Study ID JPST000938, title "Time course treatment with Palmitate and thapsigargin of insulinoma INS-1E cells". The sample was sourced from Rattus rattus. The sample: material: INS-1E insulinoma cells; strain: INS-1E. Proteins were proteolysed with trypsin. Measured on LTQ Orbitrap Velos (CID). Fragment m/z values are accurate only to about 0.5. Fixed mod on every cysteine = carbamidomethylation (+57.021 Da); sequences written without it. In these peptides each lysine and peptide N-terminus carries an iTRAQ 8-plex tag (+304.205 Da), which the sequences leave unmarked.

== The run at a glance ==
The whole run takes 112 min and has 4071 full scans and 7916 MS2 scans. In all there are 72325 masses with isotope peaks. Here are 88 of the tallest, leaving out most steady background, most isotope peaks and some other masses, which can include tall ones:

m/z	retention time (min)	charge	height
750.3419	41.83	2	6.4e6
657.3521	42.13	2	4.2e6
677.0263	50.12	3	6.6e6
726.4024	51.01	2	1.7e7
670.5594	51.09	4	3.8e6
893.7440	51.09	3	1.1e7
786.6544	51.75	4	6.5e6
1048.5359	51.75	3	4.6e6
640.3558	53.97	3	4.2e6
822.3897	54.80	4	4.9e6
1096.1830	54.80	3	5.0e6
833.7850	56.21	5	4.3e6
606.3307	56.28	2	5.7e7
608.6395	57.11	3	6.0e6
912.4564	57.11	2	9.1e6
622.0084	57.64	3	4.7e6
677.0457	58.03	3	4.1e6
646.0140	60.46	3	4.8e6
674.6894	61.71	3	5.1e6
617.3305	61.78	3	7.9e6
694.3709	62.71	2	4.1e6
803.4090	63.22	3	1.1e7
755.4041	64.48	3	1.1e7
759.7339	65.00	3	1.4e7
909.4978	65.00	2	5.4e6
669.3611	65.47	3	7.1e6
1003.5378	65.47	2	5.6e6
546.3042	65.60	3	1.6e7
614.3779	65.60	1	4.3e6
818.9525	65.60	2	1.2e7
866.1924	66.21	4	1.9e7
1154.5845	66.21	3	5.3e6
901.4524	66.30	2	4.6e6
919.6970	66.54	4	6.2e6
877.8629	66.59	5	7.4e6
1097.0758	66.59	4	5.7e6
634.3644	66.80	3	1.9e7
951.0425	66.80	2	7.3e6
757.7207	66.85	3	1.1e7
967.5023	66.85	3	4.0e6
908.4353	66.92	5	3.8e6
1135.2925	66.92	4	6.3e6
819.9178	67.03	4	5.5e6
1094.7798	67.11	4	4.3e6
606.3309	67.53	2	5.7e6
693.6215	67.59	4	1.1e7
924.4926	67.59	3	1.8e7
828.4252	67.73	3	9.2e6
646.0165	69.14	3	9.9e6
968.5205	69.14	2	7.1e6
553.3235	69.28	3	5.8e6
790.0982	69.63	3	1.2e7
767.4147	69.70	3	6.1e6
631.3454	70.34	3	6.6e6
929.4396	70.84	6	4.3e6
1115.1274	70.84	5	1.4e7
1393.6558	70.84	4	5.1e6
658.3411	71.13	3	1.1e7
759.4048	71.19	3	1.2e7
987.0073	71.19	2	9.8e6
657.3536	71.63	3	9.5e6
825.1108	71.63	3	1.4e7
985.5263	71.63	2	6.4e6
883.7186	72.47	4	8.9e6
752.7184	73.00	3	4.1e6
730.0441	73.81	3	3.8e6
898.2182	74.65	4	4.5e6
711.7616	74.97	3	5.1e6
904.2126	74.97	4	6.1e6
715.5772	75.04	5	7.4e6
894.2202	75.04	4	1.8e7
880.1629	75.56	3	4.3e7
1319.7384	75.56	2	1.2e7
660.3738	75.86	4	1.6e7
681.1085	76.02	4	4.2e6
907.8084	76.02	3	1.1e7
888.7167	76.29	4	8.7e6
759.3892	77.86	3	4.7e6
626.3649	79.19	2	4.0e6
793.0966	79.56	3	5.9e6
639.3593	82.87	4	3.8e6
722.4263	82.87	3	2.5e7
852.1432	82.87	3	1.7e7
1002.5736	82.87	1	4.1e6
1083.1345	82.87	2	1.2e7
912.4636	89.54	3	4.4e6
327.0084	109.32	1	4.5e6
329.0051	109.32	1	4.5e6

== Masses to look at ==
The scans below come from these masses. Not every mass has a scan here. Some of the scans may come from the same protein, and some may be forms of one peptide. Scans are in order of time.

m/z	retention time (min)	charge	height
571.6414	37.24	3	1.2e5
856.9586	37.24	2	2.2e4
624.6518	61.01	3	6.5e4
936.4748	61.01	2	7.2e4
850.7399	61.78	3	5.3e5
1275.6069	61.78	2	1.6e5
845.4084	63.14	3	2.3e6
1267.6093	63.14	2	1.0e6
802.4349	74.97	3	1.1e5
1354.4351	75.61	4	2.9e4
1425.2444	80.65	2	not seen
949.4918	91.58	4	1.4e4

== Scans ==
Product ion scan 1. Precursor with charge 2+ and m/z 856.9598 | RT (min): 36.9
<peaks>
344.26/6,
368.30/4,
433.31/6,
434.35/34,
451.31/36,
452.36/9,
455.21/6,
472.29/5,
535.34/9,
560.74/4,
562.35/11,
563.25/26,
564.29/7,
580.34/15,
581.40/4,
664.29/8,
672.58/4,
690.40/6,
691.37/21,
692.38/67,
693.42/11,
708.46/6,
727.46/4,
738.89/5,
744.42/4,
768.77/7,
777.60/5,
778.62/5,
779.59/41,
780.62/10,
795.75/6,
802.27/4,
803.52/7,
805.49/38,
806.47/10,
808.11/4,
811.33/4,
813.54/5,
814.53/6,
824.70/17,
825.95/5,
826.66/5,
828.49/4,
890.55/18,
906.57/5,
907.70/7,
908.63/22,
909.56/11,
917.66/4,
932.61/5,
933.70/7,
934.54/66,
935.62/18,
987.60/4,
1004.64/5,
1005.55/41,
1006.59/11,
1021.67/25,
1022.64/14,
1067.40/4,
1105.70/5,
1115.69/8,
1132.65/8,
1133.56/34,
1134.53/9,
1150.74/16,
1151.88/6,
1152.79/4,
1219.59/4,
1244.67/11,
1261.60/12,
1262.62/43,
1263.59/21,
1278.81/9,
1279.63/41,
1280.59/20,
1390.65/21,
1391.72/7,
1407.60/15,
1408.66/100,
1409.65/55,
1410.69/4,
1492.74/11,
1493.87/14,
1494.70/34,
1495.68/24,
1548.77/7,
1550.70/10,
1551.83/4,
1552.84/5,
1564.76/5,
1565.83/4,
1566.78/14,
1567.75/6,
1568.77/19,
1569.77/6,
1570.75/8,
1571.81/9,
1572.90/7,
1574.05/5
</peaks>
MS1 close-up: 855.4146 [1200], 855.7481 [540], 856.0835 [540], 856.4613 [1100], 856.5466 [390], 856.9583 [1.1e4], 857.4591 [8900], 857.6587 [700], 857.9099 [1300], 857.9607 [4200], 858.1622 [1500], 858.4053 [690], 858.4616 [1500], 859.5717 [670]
Top candidate: EEEIEAQEK [99%]
Interpreted peaks: 692.38 b3, 934.54 b5, 1262.62 b8, 1005.55 b6, 1279.63 y8, 779.59 y4, 805.49 b4, 451.31 y1, 434.35 b1, 1133.56 b7, 563.25 b2, 1021.67 y6, 908.63 y5, 1263.59 b8 13C, 691.37 y3-NH3, 1280.59 y8 13C, 890.55 y5-H2O, 935.62 b5 13C, 1150.74 y7, 580.34 y2, 1022.64 y6 13C, 1261.60 y8-H2O, 693.42 b3 13C, 1006.59 b6 13C, 562.35 y2-H2O, 1244.67 b8-H2O, 909.56 y5 13C, 806.47 b4 13C, 780.62 y4 13C, 1134.53 b7 13C, 452.36 y1 13C, 535.34 a2, 664.29 a3, 1132.65 y7-H2O, 1115.69 b7-H2O, 564.29 b2 13C, 1151.88 y7 13C, 433.31 y1-H2O, 708.46 y3, 690.40 y3-H2O, 1004.64 y6-NH3, 987.60 b6-H2O, 581.40 y2 13C

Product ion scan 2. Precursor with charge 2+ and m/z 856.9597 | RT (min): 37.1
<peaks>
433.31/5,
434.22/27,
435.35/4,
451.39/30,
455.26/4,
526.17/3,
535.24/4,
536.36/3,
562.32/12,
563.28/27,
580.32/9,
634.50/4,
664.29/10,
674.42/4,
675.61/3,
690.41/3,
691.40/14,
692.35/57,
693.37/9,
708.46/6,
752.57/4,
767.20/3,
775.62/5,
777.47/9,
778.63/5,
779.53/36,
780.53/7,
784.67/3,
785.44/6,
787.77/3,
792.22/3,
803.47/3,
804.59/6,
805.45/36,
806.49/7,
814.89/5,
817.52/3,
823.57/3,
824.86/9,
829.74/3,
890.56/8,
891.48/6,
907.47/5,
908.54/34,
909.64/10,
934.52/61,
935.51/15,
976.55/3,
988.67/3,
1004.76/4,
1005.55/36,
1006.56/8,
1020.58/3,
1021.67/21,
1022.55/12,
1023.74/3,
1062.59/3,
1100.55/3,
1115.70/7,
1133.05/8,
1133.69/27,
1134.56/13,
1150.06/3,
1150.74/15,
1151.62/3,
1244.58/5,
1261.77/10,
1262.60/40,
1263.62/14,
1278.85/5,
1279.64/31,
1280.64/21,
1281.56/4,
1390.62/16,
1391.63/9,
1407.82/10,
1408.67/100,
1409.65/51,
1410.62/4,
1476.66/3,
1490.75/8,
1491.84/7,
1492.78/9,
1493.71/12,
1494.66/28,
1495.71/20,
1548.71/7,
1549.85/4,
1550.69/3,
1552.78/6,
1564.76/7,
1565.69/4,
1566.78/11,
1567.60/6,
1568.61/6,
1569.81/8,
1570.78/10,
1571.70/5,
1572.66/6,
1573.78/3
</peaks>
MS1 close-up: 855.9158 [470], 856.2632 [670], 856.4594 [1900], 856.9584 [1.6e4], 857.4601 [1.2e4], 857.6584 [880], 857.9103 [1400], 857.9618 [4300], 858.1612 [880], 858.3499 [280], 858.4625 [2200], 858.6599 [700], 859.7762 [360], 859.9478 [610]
Same precursor as scan 1 and at about the same time. The peaks in common include that scan's y1, y2, y3, y4, y5, y6, y7 and y8.
Top candidate: EEEIEAQEK [99%]
Interpreted peaks: 934.52 b5, 692.35 b3, 1262.60 b8, 779.53 y4, 1005.55 b6, 805.45 b4, 908.54 y5, 1279.64 y8, 451.39 y1, 563.28 b2, 1133.69 b7, 434.22 b1, 1021.67 y6, 1280.64 y8 13C, 935.51 b5 13C, 1150.74 y7, 691.40 y3-NH3, 1263.62 b8 13C, 1134.56 b7 13C, 1022.55 y6 13C, 562.32 y2-H2O, 909.64 y5 13C, 664.29 a3, 1261.77 y8-H2O, 580.32 y2, 777.47 a4, 693.37 b3 13C, 1006.56 b6 13C, 890.56 y5-H2O, 806.49 b4 13C, 780.53 y4 13C, 708.46 y3, 433.31 y1-H2O, 1244.58 b8-H2O, 674.42 b3-H2O, 435.35 b1 13C, 690.41 y3-H2O, 1151.62 y7 13C

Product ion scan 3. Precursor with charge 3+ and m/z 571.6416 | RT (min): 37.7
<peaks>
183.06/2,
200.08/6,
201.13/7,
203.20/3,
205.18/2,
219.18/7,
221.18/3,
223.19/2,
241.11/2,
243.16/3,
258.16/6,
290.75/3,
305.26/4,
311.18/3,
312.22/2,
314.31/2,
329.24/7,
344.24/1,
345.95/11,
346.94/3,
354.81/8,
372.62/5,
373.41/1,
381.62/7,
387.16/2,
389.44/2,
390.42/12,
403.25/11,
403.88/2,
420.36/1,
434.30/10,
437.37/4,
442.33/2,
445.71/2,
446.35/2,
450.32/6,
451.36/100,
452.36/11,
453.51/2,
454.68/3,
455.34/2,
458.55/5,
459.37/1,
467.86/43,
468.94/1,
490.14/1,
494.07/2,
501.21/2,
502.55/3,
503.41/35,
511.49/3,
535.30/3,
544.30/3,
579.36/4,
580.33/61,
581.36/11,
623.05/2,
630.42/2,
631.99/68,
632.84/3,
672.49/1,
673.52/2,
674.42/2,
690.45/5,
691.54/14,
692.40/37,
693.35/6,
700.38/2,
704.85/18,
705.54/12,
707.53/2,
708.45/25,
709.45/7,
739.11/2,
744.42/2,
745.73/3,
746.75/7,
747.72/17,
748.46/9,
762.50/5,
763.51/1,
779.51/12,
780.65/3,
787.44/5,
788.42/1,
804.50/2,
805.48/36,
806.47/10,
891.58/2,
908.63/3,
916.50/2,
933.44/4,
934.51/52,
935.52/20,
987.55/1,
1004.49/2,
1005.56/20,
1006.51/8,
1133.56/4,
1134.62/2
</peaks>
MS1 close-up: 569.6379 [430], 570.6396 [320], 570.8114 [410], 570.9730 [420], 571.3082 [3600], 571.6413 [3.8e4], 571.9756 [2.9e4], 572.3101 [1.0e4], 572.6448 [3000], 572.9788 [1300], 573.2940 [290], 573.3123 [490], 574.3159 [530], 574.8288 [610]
The same neutral mass as scan 2, at another charge. Recurring here: scan 2's b5, b6, b7, y1, y2, y3, y4 and y5.
Top candidate: EEEIEAQEK [99%]
Interpreted peaks: 451.36 y1, 631.99 b8^2+, 580.33 y2, 934.51 b5, 467.86 b5^2+, 692.40 b3, 805.48 b4, 503.41 b6^2+, 708.45 y3, 935.52 b5 13C, 1005.56 b6, 779.51 y4, 390.42 y4^2+, 403.25 b4^2+, 581.36 y2 13C, 452.36 y1 13C, 806.47 b4 13C, 434.30 b1, 1006.51 b6 13C, 709.45 y3 13C, 693.35 b3 13C, 762.50 y4-NH3, 690.45 y3-H2O, 787.44 b4-H2O, 1133.56 b7, 535.30 a2, 511.49 y6^2+, 780.65 y4 13C, 908.63 y5, 290.75 y2^2+, 916.50 b5-H2O, 1134.62 b7 13C, 788.42 b4-H2O 13C, 763.51 y4-NH3 13C

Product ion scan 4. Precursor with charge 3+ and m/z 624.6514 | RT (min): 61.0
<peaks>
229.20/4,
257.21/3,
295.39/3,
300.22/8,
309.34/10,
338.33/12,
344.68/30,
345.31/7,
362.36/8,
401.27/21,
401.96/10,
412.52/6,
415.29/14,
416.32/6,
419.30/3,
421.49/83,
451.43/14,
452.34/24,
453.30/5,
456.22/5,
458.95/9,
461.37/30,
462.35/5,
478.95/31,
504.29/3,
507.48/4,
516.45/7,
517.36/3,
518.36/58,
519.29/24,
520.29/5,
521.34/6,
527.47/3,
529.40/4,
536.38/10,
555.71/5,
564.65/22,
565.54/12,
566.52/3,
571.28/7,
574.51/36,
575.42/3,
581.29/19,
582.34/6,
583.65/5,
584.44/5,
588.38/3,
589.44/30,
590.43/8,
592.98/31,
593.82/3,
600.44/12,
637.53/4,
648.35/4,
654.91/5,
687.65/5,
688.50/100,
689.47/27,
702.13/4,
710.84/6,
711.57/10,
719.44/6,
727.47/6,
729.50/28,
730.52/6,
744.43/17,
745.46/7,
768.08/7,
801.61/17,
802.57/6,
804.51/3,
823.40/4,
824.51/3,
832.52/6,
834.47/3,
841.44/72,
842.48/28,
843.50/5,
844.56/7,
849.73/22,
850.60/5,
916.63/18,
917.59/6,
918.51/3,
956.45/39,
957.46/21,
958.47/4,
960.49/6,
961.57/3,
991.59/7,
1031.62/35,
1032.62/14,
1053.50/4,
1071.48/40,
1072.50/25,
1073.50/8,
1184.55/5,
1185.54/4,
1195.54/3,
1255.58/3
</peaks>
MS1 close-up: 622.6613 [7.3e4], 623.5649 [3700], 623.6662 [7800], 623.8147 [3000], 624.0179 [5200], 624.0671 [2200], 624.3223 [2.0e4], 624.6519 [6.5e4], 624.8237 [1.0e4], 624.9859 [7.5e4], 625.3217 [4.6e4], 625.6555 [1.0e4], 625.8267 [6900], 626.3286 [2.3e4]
Top candidate: GVGVALDDPYENYR [99%]
Interpreted peaks: 688.50 b5, 421.49 y6^2+, 841.44 y6, 518.36 b3, 1071.48 y8, 956.45 y7, 1031.62 b8, 592.98 y9^2+, 478.95 y7^2+, 589.44 a4, 461.37 b2, 842.48 y6 13C, 689.47 b5 13C, 1072.50 y8 13C, 519.29 b3 13C, 452.34 y3, 849.73 b13^2+, 957.46 y7 13C, 401.27 b6^2+, 581.29 y4, 916.63 b7, 801.61 b6, 744.43 y5, 1032.62 b8 13C, 600.44 b4-NH3, 338.33 y2, 309.34 b4^2+, 536.38 y8^2+, 458.95 b7^2+, 362.36 b1, 745.46 y5 13C, 802.57 b6 13C, 582.34 y4 13C, 917.59 b7 13C, 453.30 y3 13C, 1184.55 y9, 462.35 b2 13C, 1053.50 y8-H2O, 823.40 y6-H2O, 1185.54 y9 13C, 1255.58 y10

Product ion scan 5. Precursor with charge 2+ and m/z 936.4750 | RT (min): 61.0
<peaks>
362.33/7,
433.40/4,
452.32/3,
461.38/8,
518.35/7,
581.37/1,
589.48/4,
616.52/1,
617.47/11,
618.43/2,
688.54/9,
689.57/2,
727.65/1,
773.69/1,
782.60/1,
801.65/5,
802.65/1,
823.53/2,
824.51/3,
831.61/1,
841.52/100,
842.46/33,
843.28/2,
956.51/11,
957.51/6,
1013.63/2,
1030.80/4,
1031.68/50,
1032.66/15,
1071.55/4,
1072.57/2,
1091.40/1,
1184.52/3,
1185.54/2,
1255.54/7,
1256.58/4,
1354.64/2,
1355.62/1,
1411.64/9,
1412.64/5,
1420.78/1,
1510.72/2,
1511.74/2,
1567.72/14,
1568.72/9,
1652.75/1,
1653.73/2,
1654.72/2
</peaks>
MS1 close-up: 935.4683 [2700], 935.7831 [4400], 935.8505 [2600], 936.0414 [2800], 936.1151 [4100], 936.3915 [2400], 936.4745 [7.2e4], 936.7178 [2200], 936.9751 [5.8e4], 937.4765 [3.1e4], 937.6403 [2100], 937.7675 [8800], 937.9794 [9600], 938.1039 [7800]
Same neutral mass as scan 4, at another charge and at about the same time. Recurring here: scan 4's b8, y3, y4, y6, y7, y8, y9 and y10.
Top candidate: GVGVALDDPYENYR [99%]
Interpreted peaks: 841.52 y6, 1031.68 b8, 842.46 y6 13C, 1032.66 b8 13C, 956.51 y7, 617.47 b4, 688.54 b5, 1411.64 y12, 461.38 b2, 518.35 b3, 1255.54 y10, 362.33 b1, 957.51 y7 13C, 801.65 b6, 1412.64 y12 13C, 1071.55 y8, 589.48 a4, 1256.58 y10 13C, 433.40 a2, 1184.52 y9, 452.32 y3, 824.51 y6-NH3, 1185.54 y9 13C, 823.53 y6-H2O, 1510.72 y13, 618.43 b4 13C, 1013.63 b8-H2O, 689.57 b5 13C, 1511.74 y13 13C, 1072.57 y8 13C, 802.65 b6 13C, 1420.78 b11, 581.37 y4

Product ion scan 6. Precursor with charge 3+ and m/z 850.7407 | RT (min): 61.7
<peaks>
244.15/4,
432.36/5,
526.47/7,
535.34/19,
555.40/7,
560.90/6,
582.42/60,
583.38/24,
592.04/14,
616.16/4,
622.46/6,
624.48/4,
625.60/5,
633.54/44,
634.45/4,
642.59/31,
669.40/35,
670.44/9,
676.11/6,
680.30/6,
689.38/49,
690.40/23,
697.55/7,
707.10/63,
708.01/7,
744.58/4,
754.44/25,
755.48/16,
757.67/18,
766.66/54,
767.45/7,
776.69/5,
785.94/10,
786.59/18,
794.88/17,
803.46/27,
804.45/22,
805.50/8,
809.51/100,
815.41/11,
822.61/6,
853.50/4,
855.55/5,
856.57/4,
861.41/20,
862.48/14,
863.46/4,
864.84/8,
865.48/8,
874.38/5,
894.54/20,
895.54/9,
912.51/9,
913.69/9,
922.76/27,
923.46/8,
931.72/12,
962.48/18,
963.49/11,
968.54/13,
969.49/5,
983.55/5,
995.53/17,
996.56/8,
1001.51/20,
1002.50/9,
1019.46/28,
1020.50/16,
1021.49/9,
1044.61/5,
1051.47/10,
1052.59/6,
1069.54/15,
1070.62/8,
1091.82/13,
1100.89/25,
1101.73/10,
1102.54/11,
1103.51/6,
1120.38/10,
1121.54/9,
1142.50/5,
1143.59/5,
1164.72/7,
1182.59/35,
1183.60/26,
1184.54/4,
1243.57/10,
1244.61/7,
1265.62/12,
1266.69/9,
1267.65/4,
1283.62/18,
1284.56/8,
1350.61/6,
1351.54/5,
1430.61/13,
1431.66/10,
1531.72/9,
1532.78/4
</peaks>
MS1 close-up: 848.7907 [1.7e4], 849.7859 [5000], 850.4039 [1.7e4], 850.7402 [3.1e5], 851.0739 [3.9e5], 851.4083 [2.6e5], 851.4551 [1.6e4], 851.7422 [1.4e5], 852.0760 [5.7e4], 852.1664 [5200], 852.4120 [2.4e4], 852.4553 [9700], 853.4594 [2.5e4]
Top candidate: SYNPSDTITFTGTGDP[+15.9949]QLCR [70%]
Interpreted peaks: 707.10 b10-H2O^2+, 766.66 b11^2+, 689.38 y5, 1182.59 b8, 669.40 b3, 642.59 b9^2+, 1019.46 y9, 1183.60 b8 13C, 690.40 y5 13C, 804.45 y6, 861.41 y7, 1001.51 y9-H2O, 535.34 b7^2+, 1283.62 b9, 962.48 y8, 794.88 b12^2+, 1020.50 y9 13C, 1069.54 b7, 592.04 b8^2+, 862.48 y7 13C, 968.54 b6, 1430.61 b10, 931.72 b15^2+, 1265.62 b9-H2O, 1102.54 y10-H2O, 963.49 y8 13C, 1431.66 b10 13C, 785.94 b12-H2O^2+, 670.44 b3 13C, 1531.72 b11, 805.50 y6 13C, 1070.62 b7 13C, 1284.56 b9 13C, 555.40 b2, 1164.72 b8-H2O, 1350.61 y12-H2O, 560.90 y10^2+, 969.49 b6 13C, 1351.54 y12-H2O 13C, 1532.78 b11 13C, 853.50 b5

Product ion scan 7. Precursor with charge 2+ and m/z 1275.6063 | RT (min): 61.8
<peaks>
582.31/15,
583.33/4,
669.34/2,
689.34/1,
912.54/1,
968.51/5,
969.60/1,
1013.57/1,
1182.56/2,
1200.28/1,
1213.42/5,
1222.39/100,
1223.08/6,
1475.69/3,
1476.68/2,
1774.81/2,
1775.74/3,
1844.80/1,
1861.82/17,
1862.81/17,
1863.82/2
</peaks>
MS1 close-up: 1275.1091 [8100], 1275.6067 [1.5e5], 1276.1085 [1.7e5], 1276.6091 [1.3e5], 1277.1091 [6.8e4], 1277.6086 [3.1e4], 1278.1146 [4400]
Top candidate: SYNPSDTITFTGTGDP[+15.9949]QLCR [35%]
Interpreted peaks: 1862.81 b15 13C, 1861.82 b15, 968.51 b6, 669.34 b3, 1182.56 b8, 1844.80 b15-NH3, 969.60 b6 13C, 689.34 y5

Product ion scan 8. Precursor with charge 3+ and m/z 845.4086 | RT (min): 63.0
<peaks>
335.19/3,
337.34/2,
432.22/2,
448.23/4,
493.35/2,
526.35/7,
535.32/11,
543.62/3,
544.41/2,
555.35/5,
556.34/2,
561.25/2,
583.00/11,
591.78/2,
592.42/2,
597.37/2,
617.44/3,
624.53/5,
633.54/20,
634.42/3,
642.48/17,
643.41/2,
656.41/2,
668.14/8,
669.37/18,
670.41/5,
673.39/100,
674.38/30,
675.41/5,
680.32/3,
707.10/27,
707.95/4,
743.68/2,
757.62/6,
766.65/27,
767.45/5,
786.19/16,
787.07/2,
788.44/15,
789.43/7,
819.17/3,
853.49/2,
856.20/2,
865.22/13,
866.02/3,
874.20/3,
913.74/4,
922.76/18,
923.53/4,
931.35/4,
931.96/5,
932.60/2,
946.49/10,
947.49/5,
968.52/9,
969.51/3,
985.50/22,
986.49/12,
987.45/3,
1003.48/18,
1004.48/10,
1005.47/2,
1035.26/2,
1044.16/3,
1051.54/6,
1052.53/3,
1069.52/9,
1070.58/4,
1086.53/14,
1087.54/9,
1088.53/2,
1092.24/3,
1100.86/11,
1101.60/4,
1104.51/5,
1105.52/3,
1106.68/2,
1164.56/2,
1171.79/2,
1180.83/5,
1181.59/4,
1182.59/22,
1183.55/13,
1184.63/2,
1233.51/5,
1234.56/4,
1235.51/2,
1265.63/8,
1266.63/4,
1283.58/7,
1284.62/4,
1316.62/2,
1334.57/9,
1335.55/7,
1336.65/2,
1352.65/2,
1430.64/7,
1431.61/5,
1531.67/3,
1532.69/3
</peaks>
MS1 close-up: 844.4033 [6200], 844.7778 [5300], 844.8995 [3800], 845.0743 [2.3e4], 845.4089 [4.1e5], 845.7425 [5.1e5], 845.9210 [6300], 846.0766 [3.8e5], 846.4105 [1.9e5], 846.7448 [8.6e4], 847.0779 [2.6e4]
Top candidate: SYNPSDTITFTGTGDPQLCR [99%]
Interpreted peaks: 673.39 y5, 674.38 y5 13C, 766.65 b11^2+, 707.10 b10-H2O^2+, 1182.59 b8, 985.50 y9-H2O, 669.37 b3, 922.76 b15-H2O^2+, 1003.48 y9, 642.48 b9^2+, 786.19 b12-H2O^2+, 788.44 y6, 1086.53 y10-H2O, 1183.55 b8 13C, 865.22 b14-H2O^2+, 1100.86 b18^2+, 535.32 b7^2+, 946.49 y8, 1004.48 y9 13C, 1069.52 b7, 968.52 b6, 1087.54 y10-H2O 13C, 1265.63 b9-H2O, 789.43 y6 13C, 1051.54 b7-H2O, 947.49 y8 13C, 1104.51 y10, 670.41 b3 13C, 555.35 b2, 1070.58 b7 13C, 448.23 y3, 335.19 y2, 1044.16 b17^2+, 1105.52 y10 13C, 969.51 b6 13C, 853.49 b5, 1352.65 y12, 556.34 b2 13C

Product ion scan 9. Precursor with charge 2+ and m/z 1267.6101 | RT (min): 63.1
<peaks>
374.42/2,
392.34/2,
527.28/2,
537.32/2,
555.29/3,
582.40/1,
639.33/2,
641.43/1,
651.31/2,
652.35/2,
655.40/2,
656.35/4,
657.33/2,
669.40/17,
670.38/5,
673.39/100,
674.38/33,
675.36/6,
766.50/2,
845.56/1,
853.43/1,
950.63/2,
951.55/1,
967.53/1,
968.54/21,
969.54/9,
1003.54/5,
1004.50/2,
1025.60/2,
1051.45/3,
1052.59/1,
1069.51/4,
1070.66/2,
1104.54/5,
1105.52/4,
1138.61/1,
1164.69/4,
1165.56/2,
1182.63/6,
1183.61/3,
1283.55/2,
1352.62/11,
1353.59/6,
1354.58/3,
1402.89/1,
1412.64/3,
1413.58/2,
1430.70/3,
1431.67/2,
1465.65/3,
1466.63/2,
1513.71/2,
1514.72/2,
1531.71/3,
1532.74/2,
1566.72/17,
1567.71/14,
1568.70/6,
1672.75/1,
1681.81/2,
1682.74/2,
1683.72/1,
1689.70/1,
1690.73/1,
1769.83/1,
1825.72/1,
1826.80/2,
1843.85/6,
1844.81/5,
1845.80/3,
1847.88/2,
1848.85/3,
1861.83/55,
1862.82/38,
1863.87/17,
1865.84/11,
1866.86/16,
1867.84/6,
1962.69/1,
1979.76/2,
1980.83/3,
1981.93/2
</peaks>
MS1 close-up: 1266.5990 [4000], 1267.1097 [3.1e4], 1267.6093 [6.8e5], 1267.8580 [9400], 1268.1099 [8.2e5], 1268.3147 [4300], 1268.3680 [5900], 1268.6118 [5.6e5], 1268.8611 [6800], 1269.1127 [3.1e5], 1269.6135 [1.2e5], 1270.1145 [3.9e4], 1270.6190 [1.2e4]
Same neutral mass as scan 8, in a different charge state and at about the same time. Recurring here: that scan's b3, b6, b7, b8, y5, y9, y10 and y12.
Top candidate: SYNPSDTITFTGTGDPQLCR [99%]
Interpreted peaks: 673.39 y5, 1861.83 b15, 1862.82 b15 13C, 674.38 y5 13C, 968.54 b6, 669.40 b3, 1566.72 y14, 1866.86 y17 13C, 1567.71 y14 13C, 1352.62 y12, 1865.84 y17, 969.54 b6 13C, 1182.63 b8, 1353.59 y12 13C, 1843.85 b15-H2O, 670.38 b3 13C, 1104.54 y10, 1003.54 y9, 656.35 y5-NH3, 1105.52 y10 13C, 1069.51 b7, 1164.69 b8-H2O, 1051.45 b7-H2O, 1183.61 b8 13C, 1430.70 b10, 1531.71 b11, 1848.85 y17-NH3, 1412.64 b10-H2O, 1465.65 y13, 555.29 b2, 1532.74 b11 13C, 1466.63 y13 13C, 655.40 y5-H2O, 1004.50 y9 13C, 1413.58 b10-H2O 13C, 537.32 b2-H2O, 1431.67 b10 13C, 657.33 y5-NH3 13C, 1070.66 b7 13C, 641.43 a3

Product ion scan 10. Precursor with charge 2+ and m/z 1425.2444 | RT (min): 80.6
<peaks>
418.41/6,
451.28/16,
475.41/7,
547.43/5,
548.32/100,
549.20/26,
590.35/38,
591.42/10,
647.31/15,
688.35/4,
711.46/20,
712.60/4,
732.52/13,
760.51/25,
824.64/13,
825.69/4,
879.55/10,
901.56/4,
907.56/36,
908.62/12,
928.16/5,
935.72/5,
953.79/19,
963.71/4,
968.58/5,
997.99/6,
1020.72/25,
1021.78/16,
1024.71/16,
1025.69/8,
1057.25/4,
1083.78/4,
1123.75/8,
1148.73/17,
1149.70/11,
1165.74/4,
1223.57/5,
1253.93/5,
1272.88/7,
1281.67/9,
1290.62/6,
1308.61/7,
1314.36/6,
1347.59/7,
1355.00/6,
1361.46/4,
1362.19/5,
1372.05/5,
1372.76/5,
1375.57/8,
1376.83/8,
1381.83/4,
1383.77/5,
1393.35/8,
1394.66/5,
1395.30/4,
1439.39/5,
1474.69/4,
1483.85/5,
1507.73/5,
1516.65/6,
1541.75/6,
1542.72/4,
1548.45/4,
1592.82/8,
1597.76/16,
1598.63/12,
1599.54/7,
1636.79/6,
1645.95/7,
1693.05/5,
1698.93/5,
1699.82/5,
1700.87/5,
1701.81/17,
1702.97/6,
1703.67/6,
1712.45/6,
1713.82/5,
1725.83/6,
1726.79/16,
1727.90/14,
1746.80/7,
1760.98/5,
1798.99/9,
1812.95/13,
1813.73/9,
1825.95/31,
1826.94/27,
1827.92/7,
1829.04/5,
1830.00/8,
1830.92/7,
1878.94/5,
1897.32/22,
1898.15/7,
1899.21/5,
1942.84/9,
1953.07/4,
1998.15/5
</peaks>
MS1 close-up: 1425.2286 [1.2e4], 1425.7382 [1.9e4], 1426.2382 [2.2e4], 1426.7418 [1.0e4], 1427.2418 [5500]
Top candidate: LGDGLFLQCCEEVAELYPK [90%]
Interpreted peaks: 548.32 y2, 590.35 b3, 907.56 b6, 1825.95 b13, 1826.94 b13 13C, 549.20 y2 13C, 760.51 b5, 1020.72 b7, 711.46 y3, 953.79 y5, 1701.81 y11, 1148.73 b8, 1024.71 y6, 1597.76 b11, 451.28 y1, 1726.79 b12, 1021.78 b7 13C, 647.31 b4, 1727.90 b12 13C, 1812.95 y12-NH3, 732.52 a5, 824.64 y4, 908.62 b6 13C, 1598.63 b11 13C, 1149.70 b8 13C, 591.42 b3 13C, 879.55 a6, 1942.84 y13, 1830.00 y12, 1025.69 y6 13C, 1123.75 y7, 1308.61 b9, 1830.92 y12 13C, 475.41 b2, 1702.97 y11 13C, 418.41 b1, 1290.62 b9-H2O, 1541.75 y10, 935.72 y5-H2O, 1698.93 a12, 1878.94 b14-H2O, 1542.72 y10 13C, 1381.83 y9, 825.69 y4 13C, 712.60 y3 13C

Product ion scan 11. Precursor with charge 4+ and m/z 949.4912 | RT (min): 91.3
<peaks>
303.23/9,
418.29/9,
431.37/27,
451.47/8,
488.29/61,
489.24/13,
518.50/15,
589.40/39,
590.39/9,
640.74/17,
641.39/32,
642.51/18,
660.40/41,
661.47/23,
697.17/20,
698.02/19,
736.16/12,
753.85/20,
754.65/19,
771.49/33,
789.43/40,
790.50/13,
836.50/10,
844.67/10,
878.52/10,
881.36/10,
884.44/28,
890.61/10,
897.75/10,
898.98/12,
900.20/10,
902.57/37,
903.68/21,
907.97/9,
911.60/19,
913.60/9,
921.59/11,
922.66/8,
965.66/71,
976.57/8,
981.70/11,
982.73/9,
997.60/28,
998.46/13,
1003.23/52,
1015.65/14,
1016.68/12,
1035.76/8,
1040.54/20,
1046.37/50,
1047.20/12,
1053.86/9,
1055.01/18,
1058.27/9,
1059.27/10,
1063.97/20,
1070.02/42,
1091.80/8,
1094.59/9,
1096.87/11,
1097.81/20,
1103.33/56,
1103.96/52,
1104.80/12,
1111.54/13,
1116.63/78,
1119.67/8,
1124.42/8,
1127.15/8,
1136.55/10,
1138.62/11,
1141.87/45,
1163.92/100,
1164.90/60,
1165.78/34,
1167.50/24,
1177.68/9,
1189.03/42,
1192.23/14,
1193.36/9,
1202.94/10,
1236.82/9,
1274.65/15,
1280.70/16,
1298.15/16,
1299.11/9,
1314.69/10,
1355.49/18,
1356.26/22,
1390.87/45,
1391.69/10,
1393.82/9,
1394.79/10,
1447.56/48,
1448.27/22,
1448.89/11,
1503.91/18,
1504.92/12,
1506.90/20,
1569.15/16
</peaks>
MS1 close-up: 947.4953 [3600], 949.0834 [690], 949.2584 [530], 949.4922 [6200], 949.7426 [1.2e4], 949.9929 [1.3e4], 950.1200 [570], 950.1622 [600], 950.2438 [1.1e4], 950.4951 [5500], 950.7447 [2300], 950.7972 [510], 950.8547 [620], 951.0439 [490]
Top candidate: IYEETLNILLYEAQDGRGPDNALLEATGGAAGR [99%]
Interpreted peaks: 1163.92 b17^2+, 488.29 y6, 1447.56 b23^2+, 1390.87 b22^2+, 660.40 y8, 789.43 y9, 589.40 y7, 902.57 y10, 997.60 y11-H2O, 431.37 y5, 661.47 y8 13C, 903.68 y10 13C, 1506.90 b10, 1503.91 b24^2+, 1355.49 b21^2+, 1280.70 b8, 1298.15 b20^2+, 1015.65 y11, 1192.23 b18^2+, 998.46 y11-H2O 13C, 790.50 y9 13C, 489.24 y6 13C, 1016.68 y11 13C, 1314.69 y26^2+, 1394.79 y15-H2O, 418.29 b1, 1393.82 b9, 590.39 y7 13C, 303.23 y3

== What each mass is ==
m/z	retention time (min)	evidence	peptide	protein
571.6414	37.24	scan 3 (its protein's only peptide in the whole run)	EEEIEAQEK	Dnajc8 (rests on one peptide)
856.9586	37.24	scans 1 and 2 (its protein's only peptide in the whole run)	EEEIEAQEK	Dnajc8 (rests on one peptide)
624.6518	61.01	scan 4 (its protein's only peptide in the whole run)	GVGVALDDPYENYR	Cherp (rests on one peptide)
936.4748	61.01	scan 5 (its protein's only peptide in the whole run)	GVGVALDDPYENYR	Cherp (rests on one peptide)
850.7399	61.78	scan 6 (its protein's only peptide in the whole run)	SYNPSDTITFTGTGDP[+15.9949]QLCR (uncertain)	Entpd3, if the peptide is right (rests on one peptide)
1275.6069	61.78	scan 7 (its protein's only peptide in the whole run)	SYNPSDTITFTGTGDP[+15.9949]QLCR (only a guess)	Entpd3, if the peptide is right (rests on one peptide)
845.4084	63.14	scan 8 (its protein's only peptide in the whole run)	SYNPSDTITFTGTGDPQLCR	Entpd3 (rests on one peptide)
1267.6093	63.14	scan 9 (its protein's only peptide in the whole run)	SYNPSDTITFTGTGDPQLCR	Entpd3 (rests on one peptide)
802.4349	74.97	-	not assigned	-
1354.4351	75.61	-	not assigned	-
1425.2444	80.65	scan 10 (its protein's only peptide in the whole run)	LGDGLFLQCCEEVAELYPK	Idh3B (rests on one peptide)
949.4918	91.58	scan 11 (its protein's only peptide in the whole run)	IYEETLNILLYEAQDGRGPDNALLEATGGAAGR	Kctd10 (rests on one peptide)